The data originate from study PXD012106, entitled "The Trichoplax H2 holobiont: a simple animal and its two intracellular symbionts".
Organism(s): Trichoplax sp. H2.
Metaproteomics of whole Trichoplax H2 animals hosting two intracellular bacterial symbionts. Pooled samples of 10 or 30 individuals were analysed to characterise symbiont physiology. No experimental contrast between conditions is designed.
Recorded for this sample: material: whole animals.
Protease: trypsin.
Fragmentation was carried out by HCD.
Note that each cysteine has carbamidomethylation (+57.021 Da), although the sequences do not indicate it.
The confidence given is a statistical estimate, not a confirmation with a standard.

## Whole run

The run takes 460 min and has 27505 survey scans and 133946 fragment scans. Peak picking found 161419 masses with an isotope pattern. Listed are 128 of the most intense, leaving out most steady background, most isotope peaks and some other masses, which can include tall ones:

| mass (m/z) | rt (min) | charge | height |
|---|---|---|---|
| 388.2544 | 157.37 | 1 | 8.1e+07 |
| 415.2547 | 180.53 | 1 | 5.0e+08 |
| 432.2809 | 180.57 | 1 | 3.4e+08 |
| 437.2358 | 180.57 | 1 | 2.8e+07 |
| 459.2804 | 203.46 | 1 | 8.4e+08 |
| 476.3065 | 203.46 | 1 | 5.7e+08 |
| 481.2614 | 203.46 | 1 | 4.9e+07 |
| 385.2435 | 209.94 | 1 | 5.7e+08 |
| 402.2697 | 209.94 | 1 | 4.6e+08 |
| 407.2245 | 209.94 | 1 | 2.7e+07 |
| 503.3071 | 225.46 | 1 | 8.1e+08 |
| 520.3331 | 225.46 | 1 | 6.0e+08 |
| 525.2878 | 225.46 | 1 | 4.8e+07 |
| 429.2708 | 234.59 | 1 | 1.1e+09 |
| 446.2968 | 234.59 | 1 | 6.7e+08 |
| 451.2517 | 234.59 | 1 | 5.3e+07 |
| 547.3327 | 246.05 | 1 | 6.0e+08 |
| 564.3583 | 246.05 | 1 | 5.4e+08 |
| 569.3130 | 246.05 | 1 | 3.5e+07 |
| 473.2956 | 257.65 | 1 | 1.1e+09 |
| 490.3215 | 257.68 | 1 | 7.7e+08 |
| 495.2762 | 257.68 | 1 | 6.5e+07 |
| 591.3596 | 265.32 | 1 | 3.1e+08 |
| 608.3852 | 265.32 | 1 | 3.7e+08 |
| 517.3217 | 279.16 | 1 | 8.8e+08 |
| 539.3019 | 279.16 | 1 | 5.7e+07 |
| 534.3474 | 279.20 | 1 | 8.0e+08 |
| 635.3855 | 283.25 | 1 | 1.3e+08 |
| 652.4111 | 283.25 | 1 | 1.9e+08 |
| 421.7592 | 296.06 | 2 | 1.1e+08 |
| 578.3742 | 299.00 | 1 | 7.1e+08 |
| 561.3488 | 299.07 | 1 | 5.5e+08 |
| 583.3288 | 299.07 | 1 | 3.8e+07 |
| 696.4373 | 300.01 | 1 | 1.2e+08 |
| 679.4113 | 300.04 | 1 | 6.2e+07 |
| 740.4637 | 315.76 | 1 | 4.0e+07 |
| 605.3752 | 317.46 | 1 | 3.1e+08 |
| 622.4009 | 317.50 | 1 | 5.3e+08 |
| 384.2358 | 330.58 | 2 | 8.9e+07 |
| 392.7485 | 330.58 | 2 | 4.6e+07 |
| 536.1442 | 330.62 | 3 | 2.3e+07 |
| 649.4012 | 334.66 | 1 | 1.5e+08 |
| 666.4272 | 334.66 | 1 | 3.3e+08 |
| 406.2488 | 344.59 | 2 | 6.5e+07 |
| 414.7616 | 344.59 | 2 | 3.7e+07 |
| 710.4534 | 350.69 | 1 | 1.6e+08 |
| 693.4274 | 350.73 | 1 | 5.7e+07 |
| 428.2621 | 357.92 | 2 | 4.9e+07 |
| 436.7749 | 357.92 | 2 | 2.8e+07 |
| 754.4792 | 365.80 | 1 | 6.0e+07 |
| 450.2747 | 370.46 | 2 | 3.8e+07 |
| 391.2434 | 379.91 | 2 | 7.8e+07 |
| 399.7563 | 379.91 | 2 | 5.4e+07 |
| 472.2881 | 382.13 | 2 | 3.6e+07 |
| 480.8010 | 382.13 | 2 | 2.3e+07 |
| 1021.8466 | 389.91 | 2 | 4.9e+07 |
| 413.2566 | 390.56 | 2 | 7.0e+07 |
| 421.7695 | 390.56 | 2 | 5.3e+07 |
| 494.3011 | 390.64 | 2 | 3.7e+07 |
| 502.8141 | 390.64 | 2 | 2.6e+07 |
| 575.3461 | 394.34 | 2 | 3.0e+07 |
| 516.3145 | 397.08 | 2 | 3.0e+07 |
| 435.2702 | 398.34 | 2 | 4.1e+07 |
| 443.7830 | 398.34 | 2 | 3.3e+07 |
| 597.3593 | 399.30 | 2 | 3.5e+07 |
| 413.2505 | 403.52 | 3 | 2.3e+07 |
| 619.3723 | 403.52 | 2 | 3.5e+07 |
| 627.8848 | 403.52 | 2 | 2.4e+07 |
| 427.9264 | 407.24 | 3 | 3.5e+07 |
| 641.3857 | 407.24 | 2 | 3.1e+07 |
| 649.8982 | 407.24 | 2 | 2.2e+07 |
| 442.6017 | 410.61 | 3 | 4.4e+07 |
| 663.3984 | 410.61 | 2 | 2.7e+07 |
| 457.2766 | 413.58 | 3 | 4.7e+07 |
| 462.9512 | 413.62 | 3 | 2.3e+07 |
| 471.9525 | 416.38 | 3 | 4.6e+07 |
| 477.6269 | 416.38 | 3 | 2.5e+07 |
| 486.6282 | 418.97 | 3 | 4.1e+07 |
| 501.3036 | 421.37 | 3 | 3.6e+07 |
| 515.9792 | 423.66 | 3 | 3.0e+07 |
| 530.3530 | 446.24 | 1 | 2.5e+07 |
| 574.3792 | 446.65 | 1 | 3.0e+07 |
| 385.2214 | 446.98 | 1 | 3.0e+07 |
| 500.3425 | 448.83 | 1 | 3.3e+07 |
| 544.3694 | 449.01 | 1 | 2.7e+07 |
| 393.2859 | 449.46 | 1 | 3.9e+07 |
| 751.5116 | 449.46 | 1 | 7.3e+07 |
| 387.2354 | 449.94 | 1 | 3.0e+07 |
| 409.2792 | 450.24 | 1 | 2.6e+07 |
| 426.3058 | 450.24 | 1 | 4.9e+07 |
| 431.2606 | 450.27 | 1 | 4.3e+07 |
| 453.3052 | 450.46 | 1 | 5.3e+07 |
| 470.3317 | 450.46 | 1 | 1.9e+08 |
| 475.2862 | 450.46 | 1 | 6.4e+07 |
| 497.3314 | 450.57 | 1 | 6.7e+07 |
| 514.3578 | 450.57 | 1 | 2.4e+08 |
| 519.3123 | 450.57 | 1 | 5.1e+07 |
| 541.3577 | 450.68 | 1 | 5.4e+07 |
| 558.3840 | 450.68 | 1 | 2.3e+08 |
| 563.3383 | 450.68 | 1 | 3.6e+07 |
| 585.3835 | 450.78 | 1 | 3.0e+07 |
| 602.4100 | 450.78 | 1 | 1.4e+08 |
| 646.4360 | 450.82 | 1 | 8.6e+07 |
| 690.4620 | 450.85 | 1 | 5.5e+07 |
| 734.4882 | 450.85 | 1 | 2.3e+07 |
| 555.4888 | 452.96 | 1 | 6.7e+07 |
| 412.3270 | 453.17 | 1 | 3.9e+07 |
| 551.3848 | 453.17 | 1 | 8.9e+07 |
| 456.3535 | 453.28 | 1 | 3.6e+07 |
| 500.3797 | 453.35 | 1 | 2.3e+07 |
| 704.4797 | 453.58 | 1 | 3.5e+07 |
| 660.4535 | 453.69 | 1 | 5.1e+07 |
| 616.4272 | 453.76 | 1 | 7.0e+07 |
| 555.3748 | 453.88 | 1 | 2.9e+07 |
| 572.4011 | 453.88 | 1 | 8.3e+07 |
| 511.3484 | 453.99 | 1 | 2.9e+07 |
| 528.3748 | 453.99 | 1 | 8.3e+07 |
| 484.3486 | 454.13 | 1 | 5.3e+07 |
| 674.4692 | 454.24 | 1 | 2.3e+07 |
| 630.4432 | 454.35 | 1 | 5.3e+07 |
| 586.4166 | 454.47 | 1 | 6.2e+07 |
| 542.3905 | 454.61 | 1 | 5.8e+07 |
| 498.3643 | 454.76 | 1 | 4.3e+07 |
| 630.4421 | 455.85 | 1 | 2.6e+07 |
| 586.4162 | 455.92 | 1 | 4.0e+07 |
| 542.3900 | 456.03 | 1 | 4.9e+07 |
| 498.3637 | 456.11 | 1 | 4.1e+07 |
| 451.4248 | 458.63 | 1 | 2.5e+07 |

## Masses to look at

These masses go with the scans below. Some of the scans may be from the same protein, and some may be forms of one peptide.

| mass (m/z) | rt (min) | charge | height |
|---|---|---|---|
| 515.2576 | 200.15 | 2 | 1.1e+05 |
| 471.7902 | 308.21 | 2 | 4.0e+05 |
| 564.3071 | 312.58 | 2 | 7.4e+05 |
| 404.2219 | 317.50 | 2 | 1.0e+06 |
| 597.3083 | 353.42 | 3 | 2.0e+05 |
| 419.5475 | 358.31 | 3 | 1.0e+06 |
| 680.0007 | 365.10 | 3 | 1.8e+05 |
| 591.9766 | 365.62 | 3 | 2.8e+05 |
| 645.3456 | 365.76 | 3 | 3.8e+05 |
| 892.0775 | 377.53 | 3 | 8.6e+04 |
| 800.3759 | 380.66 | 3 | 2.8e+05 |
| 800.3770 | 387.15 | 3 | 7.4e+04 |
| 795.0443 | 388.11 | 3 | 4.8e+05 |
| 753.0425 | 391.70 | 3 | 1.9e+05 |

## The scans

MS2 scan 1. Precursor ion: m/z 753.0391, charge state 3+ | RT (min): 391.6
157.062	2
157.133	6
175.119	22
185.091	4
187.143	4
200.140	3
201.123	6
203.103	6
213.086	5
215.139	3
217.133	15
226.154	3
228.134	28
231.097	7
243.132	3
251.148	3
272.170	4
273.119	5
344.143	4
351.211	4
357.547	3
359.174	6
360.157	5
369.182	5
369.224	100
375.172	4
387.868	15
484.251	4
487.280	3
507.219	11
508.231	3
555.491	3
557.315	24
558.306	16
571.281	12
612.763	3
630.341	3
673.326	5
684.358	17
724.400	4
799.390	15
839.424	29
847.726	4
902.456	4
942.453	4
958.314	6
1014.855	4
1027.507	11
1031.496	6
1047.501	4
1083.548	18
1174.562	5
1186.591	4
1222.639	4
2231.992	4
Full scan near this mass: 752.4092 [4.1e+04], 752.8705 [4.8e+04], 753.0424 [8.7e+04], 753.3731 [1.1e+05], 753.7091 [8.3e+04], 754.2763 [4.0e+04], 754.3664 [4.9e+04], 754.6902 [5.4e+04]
Possible sequences:
1) KPAVNDVDPFFDLDISDPPR, 99%
Annotated peaks: 175.119 (y1) | 185.091 (int. DP-CO) | 201.123 (int. IS) | 213.086 (int. DP) | 226.154 (b2) | 272.170 (y2) | 344.143 (int. DLD) | 351.211 (y3-H2O) | 360.157 (int. DPF) | 369.224 (y3) | 484.251 (y4) | 507.219 (int. DPFF) | 571.281 (y5) | 673.326 (b12++) | 684.358 (y6) | 724.400 (b7) | 799.390 (y7) | 839.424 (b8) | 1027.507 (y9) | 1083.548 (b10) | 1174.562 (y10)

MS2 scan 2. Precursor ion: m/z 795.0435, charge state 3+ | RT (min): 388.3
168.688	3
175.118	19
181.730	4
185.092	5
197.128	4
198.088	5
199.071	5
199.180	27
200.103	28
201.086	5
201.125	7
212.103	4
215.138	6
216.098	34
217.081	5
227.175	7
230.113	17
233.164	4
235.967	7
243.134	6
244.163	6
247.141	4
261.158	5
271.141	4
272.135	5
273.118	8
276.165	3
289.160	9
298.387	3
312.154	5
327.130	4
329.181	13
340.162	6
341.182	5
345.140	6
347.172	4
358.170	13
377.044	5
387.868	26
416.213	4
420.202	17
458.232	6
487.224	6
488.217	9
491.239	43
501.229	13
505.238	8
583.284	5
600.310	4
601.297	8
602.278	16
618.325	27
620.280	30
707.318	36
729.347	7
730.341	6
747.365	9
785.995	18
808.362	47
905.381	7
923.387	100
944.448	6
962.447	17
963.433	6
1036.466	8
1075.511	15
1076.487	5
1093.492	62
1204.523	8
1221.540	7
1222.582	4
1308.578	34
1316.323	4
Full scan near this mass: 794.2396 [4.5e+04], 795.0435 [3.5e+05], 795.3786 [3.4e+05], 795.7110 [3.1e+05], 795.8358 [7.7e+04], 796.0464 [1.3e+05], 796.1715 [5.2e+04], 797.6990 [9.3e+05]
Possible sequences:
1) SAAQFLESQISQGLDTSEAMNR, 99%
Annotated peaks: 175.118 (y1) | 198.088 (int. SQ-H2O) | 199.071 (int. ES-H2O) | 200.103 (int. AQ) | 201.086 (int. EA) | 201.125 (int. IS) | 212.103 (b3-H2O) | 215.138 (int. LE-CO) | 216.098 (int. SQ) | 217.081 (int. ES) | 230.113 (b3) | 233.164 (int. FL-CO) | 243.134 (int. LE) | 261.158 (int. FL) | 271.141 (int. AAQ) | 272.135 (y2-NH3) | 273.118 (int. SQG) | 289.160 (y2) | 327.130 (int. ESQ-H2O) | 329.181 (int. SQI) | 340.162 (b4-H2O) | 345.140 (int. ESQ) | 347.172 (int. AQF) | 358.170 (b4) | 416.213 (int. SQIS) | 420.202 (y3) | 487.224 (b5-H2O) | 488.217 (b5-NH3) | 491.239 (y4) | 505.238 (b5) | 600.310 (b6-H2O) | 601.297 (b6-NH3) | 602.278 (y5-H2O) | 618.325 (b6) | 620.280 (y5) | 707.318 (y6) | 729.347 (b7-H2O) | 730.341 (b7-NH3) | 747.365 (b7) | 808.362 (y7) | 905.381 (y8-H2O) | 923.387 (y8) | 944.448 (b9-H2O) | 962.447 (b9) | 1036.466 (y9) | 1093.492 (y10) | 1204.523 (y11-NH3) | 1221.540 (y11) | 1308.578 (y12)

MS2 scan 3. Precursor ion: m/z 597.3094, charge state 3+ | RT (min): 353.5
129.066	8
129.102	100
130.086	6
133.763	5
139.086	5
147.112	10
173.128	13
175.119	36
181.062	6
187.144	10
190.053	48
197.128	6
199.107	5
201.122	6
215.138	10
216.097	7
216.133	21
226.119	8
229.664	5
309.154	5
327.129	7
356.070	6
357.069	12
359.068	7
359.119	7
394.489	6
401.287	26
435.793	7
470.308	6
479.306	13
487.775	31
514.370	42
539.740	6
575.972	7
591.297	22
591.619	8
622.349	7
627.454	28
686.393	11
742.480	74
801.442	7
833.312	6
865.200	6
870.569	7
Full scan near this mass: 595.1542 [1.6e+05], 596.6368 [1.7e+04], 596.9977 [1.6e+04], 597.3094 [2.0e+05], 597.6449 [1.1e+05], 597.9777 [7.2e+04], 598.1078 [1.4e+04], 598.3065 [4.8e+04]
Possible sequences:
1) [Acetyl]-M[Oxidation]DNKGNDSKDIIILR, 99%
Annotated peaks: 175.119 (y1) | 190.053 (b1) | 216.133 (int. SK) | 401.287 (y3) | 435.793 (y7++) | 470.308 (y8-H2O++) | 479.306 (y8++) | 514.370 (y4) | 575.972 (precursor-CH4SO+++) | 591.297 (precursor-H2O+++) | 622.349 (y11++) | 627.454 (y5) | 686.393 (y12++) | 742.480 (y6) | 833.312 (b7) | 870.569 (y7)

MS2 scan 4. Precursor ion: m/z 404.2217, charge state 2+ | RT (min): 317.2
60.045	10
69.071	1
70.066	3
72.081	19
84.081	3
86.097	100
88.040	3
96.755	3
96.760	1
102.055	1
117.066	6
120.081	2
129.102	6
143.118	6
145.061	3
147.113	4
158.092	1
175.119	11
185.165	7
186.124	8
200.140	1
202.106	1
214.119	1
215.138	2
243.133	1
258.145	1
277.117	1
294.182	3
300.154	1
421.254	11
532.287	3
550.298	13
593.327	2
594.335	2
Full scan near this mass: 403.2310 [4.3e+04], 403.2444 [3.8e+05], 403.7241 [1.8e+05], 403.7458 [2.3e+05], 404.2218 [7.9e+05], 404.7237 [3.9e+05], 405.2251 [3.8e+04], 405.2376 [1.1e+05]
Possible sequences:
1) SGIEFVR, 95%
Annotated peaks: 60.045 (a1) | 72.081 (imm(V)) | 86.097 (imm(L/I)) | 102.055 (imm(E)) | 117.066 (a2) | 120.081 (imm(F)) | 145.061 (b2) | 158.092 (y1-NH3) | 175.119 (y1) | 215.138 (int. IE-CO) | 243.133 (int. IE) | 258.145 (b3) | 277.117 (int. EF) | 300.154 (int. GIE) | 421.254 (y3) | 532.287 (y4-H2O) | 550.298 (y4)

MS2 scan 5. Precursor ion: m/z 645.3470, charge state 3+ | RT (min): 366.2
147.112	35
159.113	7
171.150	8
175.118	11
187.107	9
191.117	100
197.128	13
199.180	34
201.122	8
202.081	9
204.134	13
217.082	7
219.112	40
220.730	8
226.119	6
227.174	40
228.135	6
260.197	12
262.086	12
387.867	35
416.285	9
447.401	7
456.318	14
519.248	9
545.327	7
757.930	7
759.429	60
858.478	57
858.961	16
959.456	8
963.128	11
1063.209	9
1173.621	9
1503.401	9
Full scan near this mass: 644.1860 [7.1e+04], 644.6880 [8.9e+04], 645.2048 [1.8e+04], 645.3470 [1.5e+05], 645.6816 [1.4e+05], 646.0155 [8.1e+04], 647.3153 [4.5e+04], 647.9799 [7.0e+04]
Possible sequences:
1) FASNVNKESVVDVEGIVK, 99%
Annotated peaks: 147.112 (y1) | 159.113 (int. SV-CO) | 187.107 (int. SV) | 191.117 (a2) | 202.081 (int. SN) | 217.082 (int. ES) | 219.112 (b2) | 416.285 (y4) | 519.248 (b5) | 545.327 (y5) | 757.930 (y14++) | 759.429 (y7) | 858.478 (y8) | 959.456 (b9-H2O) | 1173.621 (y11)

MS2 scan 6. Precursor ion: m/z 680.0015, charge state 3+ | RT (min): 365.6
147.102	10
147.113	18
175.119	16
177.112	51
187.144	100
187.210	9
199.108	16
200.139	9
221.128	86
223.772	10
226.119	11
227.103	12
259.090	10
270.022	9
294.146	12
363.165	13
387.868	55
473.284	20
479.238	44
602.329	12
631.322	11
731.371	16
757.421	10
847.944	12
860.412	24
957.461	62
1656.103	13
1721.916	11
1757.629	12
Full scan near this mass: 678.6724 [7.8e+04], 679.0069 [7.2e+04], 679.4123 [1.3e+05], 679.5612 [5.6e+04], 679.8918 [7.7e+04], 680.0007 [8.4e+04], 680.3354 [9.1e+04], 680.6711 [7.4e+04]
Possible sequences:
1) TFNIKNDFTPEEEAQVR, 90%
Annotated peaks: 175.119 (y1) | 199.108 (int. TP) | 221.128 (a2) | 227.103 (int. PE) | 363.165 (b3) | 473.284 (y4) | 479.238 (y8++) | 602.329 (y5) | 731.371 (y6) | 860.412 (y7) | 957.461 (y8)

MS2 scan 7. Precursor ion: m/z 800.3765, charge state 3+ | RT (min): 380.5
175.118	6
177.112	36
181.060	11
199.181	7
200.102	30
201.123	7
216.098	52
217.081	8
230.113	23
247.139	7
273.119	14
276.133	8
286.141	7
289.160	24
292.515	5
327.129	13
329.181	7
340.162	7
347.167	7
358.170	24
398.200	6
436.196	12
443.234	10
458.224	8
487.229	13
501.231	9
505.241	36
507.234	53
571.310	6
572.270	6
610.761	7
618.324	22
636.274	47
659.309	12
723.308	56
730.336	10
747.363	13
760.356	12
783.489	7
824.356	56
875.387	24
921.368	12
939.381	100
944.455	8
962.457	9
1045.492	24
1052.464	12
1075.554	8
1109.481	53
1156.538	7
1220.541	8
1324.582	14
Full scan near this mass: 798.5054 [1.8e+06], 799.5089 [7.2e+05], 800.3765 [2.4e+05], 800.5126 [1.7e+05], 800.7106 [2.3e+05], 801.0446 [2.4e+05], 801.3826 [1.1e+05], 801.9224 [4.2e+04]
Relative to scan 2, this peptide measures about 16.00 Da heavier. The peaks in common include scan 2's b3, b4, b5, b6, b7, b9, y1 and y2. Moved by the same mass: scan 2's y3 to 436.196, y4 to 507.234, y5 to 636.274, y6 to 723.308, y7 to 824.356.
Possible sequences:
1) SAAQFLESQISQGLDTSEAM[Oxidation]NR, 99%
Annotated peaks: 175.118 (y1) | 200.102 (int. AQ) | 201.123 (int. IS) | 216.098 (int. SQ) | 217.081 (int. ES) | 230.113 (b3) | 273.119 (int. SQG) | 276.133 (int. QF) | 286.141 (int. GLD) | 289.160 (y2) | 329.181 (int. SQI) | 340.162 (b4-H2O) | 347.167 (int. AQF) | 358.170 (b4) | 436.196 (y3) | 443.234 (y4-CH4SO) | 458.224 (int. LESQ) | 487.229 (b5-H2O) | 505.241 (b5) | 507.234 (y4) | 610.761 (y11-NH3++) | 618.324 (b6) | 636.274 (y5) | 659.309 (y6-CH4SO) | 723.308 (y6) | 730.336 (b7-NH3) | 747.363 (b7) | 760.356 (y7-CH4SO) | 824.356 (y7) | 875.387 (y8-CH4SO) | 921.368 (y8-H2O) | 939.381 (y8) | 944.455 (b9-H2O) | 962.457 (b9) | 1045.492 (y10-CH4SO) | 1052.464 (y9) | 1075.554 (b10) | 1109.481 (y10) | 1156.538 (y21++) | 1324.582 (y12)

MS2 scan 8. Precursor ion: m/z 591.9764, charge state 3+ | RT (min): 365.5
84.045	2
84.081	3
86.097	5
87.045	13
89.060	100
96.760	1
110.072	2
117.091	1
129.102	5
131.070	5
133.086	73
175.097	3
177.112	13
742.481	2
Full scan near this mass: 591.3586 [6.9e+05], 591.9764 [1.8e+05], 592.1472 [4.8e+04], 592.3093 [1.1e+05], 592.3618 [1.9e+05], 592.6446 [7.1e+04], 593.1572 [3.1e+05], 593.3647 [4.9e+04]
Possible sequences:
1) [Acetyl]-MDNKGNDSKDIIILR, 60%
Annotated peaks: 84.081 (imm(K-NH3)) | 86.097 (imm(L/I)) | 742.481 (y6)

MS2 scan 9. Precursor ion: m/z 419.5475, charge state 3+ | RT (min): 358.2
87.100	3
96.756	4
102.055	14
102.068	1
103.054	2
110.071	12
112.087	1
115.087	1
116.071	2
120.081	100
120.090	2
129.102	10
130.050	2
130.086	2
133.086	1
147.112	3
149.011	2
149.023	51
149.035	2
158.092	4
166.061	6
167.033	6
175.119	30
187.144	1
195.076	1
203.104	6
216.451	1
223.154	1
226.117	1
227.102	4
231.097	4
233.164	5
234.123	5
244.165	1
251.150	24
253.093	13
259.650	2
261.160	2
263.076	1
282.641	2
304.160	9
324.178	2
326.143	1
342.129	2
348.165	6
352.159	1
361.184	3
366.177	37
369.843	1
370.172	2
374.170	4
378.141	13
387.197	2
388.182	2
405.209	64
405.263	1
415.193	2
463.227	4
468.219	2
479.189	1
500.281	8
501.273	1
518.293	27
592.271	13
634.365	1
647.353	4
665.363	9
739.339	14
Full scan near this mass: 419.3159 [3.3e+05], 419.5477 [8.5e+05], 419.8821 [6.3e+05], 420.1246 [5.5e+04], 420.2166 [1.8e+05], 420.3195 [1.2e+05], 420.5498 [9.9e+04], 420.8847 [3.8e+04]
Possible sequences:
1) IHDPEFLTER, 99%
Annotated peaks: 102.055 (imm(E)) | 110.071 (imm(H)) | 112.087 (imm(R-NH3)) | 120.081 (imm(F)) | 158.092 (y1-NH3) | 175.119 (y1) | 203.104 (int. TE-CO) | 223.154 (a2) | 227.102 (int. PE) | 231.097 (int. TE) | 233.164 (int. FL-CO) | 251.150 (b2) | 253.093 (int. HD) | 259.650 (y4++) | 261.160 (int. FL) | 304.160 (y2) | 324.178 (y5-H2O++) | 342.129 (int. DPE) | 348.165 (b3-H2O) | 366.177 (b3) | 370.172 (b6++) | 374.170 (int. PEF) | 387.197 (y3-H2O) | 388.182 (y3-NH3) | 405.209 (y3) | 463.227 (b4) | 479.189 (int. HDPE) | 500.281 (y4-H2O) | 518.293 (y4) | 592.271 (b5) | 647.353 (y5-H2O) | 665.363 (y5) | 739.339 (b6)

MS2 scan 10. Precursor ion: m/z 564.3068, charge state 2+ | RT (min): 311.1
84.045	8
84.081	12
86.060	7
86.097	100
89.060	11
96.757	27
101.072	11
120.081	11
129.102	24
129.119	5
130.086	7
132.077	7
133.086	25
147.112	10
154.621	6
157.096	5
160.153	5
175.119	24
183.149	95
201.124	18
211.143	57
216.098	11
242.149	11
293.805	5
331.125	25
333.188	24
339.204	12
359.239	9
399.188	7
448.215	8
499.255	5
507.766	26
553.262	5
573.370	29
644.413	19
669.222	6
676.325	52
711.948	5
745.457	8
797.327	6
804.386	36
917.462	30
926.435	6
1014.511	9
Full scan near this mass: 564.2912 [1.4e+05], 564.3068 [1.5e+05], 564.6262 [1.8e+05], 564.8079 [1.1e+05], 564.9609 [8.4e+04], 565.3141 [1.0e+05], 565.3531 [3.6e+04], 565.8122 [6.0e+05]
Possible sequences:
1) LPLQIDDASR, 99%
Annotated peaks: 84.045 (imm(Q-NH3)) | 86.097 (imm(L/I)) | 101.072 (imm(Q)) | 175.119 (y1) | 183.149 (a2) | 211.143 (b2) | 242.149 (int. LQ) | 333.188 (y3) | 339.204 (int. PLQ) | 448.215 (y4) | 499.255 (y9-NH3++) | 507.766 (y9++) | 676.325 (y6) | 804.386 (y7) | 917.462 (y8) | 1014.511 (y9)

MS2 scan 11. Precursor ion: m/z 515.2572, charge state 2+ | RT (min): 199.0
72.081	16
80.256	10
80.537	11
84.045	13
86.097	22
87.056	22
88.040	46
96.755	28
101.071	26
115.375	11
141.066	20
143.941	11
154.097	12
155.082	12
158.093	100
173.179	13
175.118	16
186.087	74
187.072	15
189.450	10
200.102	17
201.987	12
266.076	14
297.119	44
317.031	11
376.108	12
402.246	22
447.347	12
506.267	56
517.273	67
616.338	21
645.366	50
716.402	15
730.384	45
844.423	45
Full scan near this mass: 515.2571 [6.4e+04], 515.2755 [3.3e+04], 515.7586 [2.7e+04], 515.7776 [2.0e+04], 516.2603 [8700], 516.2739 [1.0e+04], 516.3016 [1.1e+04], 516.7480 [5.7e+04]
Possible sequences:
1) NANNVDLNR, 99%
Annotated peaks: 72.081 (imm(V)) | 86.097 (imm(L/I)) | 87.056 (a1) | 88.040 (imm(D)) | 158.093 (a2) | 175.118 (y1) | 186.087 (b2) | 402.246 (y3) | 517.273 (y4) | 616.338 (y5) | 730.384 (y6) | 844.423 (y7)

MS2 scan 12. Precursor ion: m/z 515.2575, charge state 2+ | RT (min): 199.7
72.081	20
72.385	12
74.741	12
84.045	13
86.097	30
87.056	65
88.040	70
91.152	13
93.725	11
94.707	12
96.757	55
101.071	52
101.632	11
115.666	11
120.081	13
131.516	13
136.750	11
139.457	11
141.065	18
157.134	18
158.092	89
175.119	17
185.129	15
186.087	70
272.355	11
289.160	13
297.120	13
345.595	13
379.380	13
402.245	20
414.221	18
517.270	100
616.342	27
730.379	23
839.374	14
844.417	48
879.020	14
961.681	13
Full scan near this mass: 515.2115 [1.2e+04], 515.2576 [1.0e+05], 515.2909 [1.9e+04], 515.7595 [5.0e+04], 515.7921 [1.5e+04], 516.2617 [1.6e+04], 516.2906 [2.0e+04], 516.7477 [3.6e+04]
The same precursor as scan 11. Recurring here: that scan's b2, y1, y3, y4, y5, y6 and y7.
Possible sequences:
1) NANNVDLNR, 99%
Annotated peaks: 72.081 (imm(V)) | 86.097 (imm(L/I)) | 87.056 (a1) | 88.040 (imm(D)) | 158.092 (a2) | 175.119 (y1) | 186.087 (b2) | 289.160 (y2) | 402.245 (y3) | 517.270 (y4) | 616.342 (y5) | 730.379 (y6) | 844.417 (y7)

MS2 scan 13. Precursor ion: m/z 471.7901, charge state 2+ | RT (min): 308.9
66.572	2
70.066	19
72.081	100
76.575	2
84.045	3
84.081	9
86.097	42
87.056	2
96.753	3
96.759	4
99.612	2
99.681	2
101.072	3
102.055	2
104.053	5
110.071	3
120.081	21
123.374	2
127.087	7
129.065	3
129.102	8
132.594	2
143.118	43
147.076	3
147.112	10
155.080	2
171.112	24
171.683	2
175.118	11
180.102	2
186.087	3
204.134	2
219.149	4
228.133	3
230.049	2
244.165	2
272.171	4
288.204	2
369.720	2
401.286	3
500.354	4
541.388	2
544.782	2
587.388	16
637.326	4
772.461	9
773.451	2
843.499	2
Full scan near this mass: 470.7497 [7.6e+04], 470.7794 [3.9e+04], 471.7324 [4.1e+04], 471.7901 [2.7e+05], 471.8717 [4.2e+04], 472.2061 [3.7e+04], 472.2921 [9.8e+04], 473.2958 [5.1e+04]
Possible sequences:
1) VAGQSVLLR, 99%
Annotated peaks: 72.081 (imm(V)) | 84.045 (imm(Q-NH3)) | 86.097 (imm(L/I)) | 101.072 (imm(Q)) | 129.065 (int. AG) | 143.118 (a2) | 171.112 (b2) | 175.118 (y1) | 186.087 (int. GQ) | 228.133 (b3) | 288.204 (y2) | 401.286 (y3) | 500.354 (y4) | 587.388 (y5) | 772.461 (y7) | 843.499 (y8)

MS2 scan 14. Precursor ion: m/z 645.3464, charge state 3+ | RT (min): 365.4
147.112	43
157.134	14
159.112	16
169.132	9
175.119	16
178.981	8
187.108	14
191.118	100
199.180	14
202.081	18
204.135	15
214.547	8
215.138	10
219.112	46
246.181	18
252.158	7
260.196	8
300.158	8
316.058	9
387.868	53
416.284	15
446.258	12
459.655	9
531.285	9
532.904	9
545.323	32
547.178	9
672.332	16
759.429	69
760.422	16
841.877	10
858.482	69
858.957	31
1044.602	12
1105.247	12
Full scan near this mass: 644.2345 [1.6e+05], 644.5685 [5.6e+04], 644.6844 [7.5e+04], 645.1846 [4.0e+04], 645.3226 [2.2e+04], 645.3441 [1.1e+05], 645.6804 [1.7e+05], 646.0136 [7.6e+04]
Same precursor as scan 5. The peaks in common include scan 5's b2, y1, y4, y5, y7 and y8.
Possible sequences:
1) FASNVNKESVVDVEGIVK, 90%
Annotated peaks: 147.112 (y1) | 159.112 (int. SV-CO) | 187.108 (int. SV) | 191.118 (a2) | 202.081 (int. SN) | 219.112 (b2) | 246.181 (y2) | 416.284 (y4) | 545.323 (y5) | 759.429 (y7) | 858.482 (y8) | 1044.602 (y10)

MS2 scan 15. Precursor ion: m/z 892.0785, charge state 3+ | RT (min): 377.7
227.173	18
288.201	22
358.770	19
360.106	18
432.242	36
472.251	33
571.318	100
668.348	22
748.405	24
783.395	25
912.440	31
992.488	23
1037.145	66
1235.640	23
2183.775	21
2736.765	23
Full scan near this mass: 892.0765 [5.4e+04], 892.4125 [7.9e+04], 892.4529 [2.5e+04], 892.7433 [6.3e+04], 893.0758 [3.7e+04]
Possible sequences:
1) SRVEVPDEPDNDTDIDESIEMLR, 90%
Annotated peaks: 288.201 (y2) | 472.251 (b4) | 571.318 (b5) | 748.405 (y6) | 783.395 (b7) | 912.440 (b8) | 992.488 (y8)

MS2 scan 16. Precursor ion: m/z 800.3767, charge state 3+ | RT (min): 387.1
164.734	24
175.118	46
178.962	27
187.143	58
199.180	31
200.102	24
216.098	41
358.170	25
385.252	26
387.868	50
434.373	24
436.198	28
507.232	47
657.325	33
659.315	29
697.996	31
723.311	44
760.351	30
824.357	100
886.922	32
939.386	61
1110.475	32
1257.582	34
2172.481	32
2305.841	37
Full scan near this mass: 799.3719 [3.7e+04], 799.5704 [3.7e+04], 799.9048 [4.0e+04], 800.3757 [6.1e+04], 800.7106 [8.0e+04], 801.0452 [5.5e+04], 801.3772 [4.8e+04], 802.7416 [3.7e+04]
The same precursor as scan 7, but 7 min later. The peaks in common include scan 7's b4, y1, y3, y4, y6, y7 and y8.
Possible sequences:
1) SAAQFLESQISQGLDTSEAM[Oxidation]NR, 90%
Annotated peaks: 175.118 (y1) | 358.170 (b4) | 436.198 (y3) | 507.232 (y4) | 659.315 (y6-CH4SO) | 723.311 (y6) | 824.357 (y7) | 939.386 (y8)

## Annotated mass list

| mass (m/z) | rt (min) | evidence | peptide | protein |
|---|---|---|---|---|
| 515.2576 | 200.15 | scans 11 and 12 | NANNVDLNR | Peptidase M14 domain-containing protein (B3SAM1) |
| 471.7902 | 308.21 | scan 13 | VAGQSVLLR | Aspartate--tRNA ligase, cytoplasmic (B3RYB0) |
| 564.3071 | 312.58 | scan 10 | LPLQIDDASR | Aspartate--tRNA ligase, cytoplasmic (B3RYB0) |
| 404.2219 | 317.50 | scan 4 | SGIEFVR | Acyl-coenzyme A oxidase (B3S2B0) |
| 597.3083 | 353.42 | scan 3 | [Acetyl]-M[Oxidation]DNKGNDSKDIIILR | Skp1-related protein (B3RW23) |
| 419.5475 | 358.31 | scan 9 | IHDPEFLTER | Aspartate--tRNA ligase, cytoplasmic (B3RYB0) |
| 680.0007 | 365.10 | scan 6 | TFNIKNDFTPEEEAQVR | Skp1-related protein (B3RW23) |
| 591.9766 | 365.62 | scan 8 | [Acetyl]-MDNKGNDSKDIIILR (uncertain) | Skp1-related protein (B3RW23), if the peptide is right |
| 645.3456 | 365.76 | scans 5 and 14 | FASNVNKESVVDVEGIVK | Aspartate--tRNA ligase, cytoplasmic (B3RYB0) |
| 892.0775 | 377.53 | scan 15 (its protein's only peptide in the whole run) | SRVEVPDEPDNDTDIDESIEMLR | Tropomodulin (B3RI12) (rests on one peptide) |
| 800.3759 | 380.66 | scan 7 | SAAQFLESQISQGLDTSEAM[Oxidation]NR | Acyl-coenzyme A oxidase (B3S2B0) |
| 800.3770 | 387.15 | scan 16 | SAAQFLESQISQGLDTSEAM[Oxidation]NR | Acyl-coenzyme A oxidase (B3S2B0) |
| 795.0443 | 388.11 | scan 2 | SAAQFLESQISQGLDTSEAMNR | Acyl-coenzyme A oxidase (B3S2B0) |
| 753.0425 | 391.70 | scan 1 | KPAVNDVDPFFDLDISDPPR | non-specific serine/threonine protein kinase (B3RLT4) |

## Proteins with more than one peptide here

- Scans 2, 4, 7 and 16: 2 peptides of Acyl-coenzyme A oxidase (TRIADDRAFT_38001, B3S2B0, Trichoplax adhaerens). These scans cover residues 491-519 of its 657 residues.
- Scans 3 and 6: 2 peptides of Skp1-related protein (TRIADDRAFT_63284, B3RW23, Trichoplax adhaerens). These scans cover residues 1-15 and 144-160 of its 169 residues. Scan 8 may belong here too.
- Scans 5, 9, 10, 13 and 14: 4 peptides of Aspartate--tRNA ligase, cytoplasmic (TRIADDRAFT_56497, B3RYB0, Trichoplax adhaerens). These scans cover residues 88-96, 137-154, 185-194 and 466-475 of its 535 residues.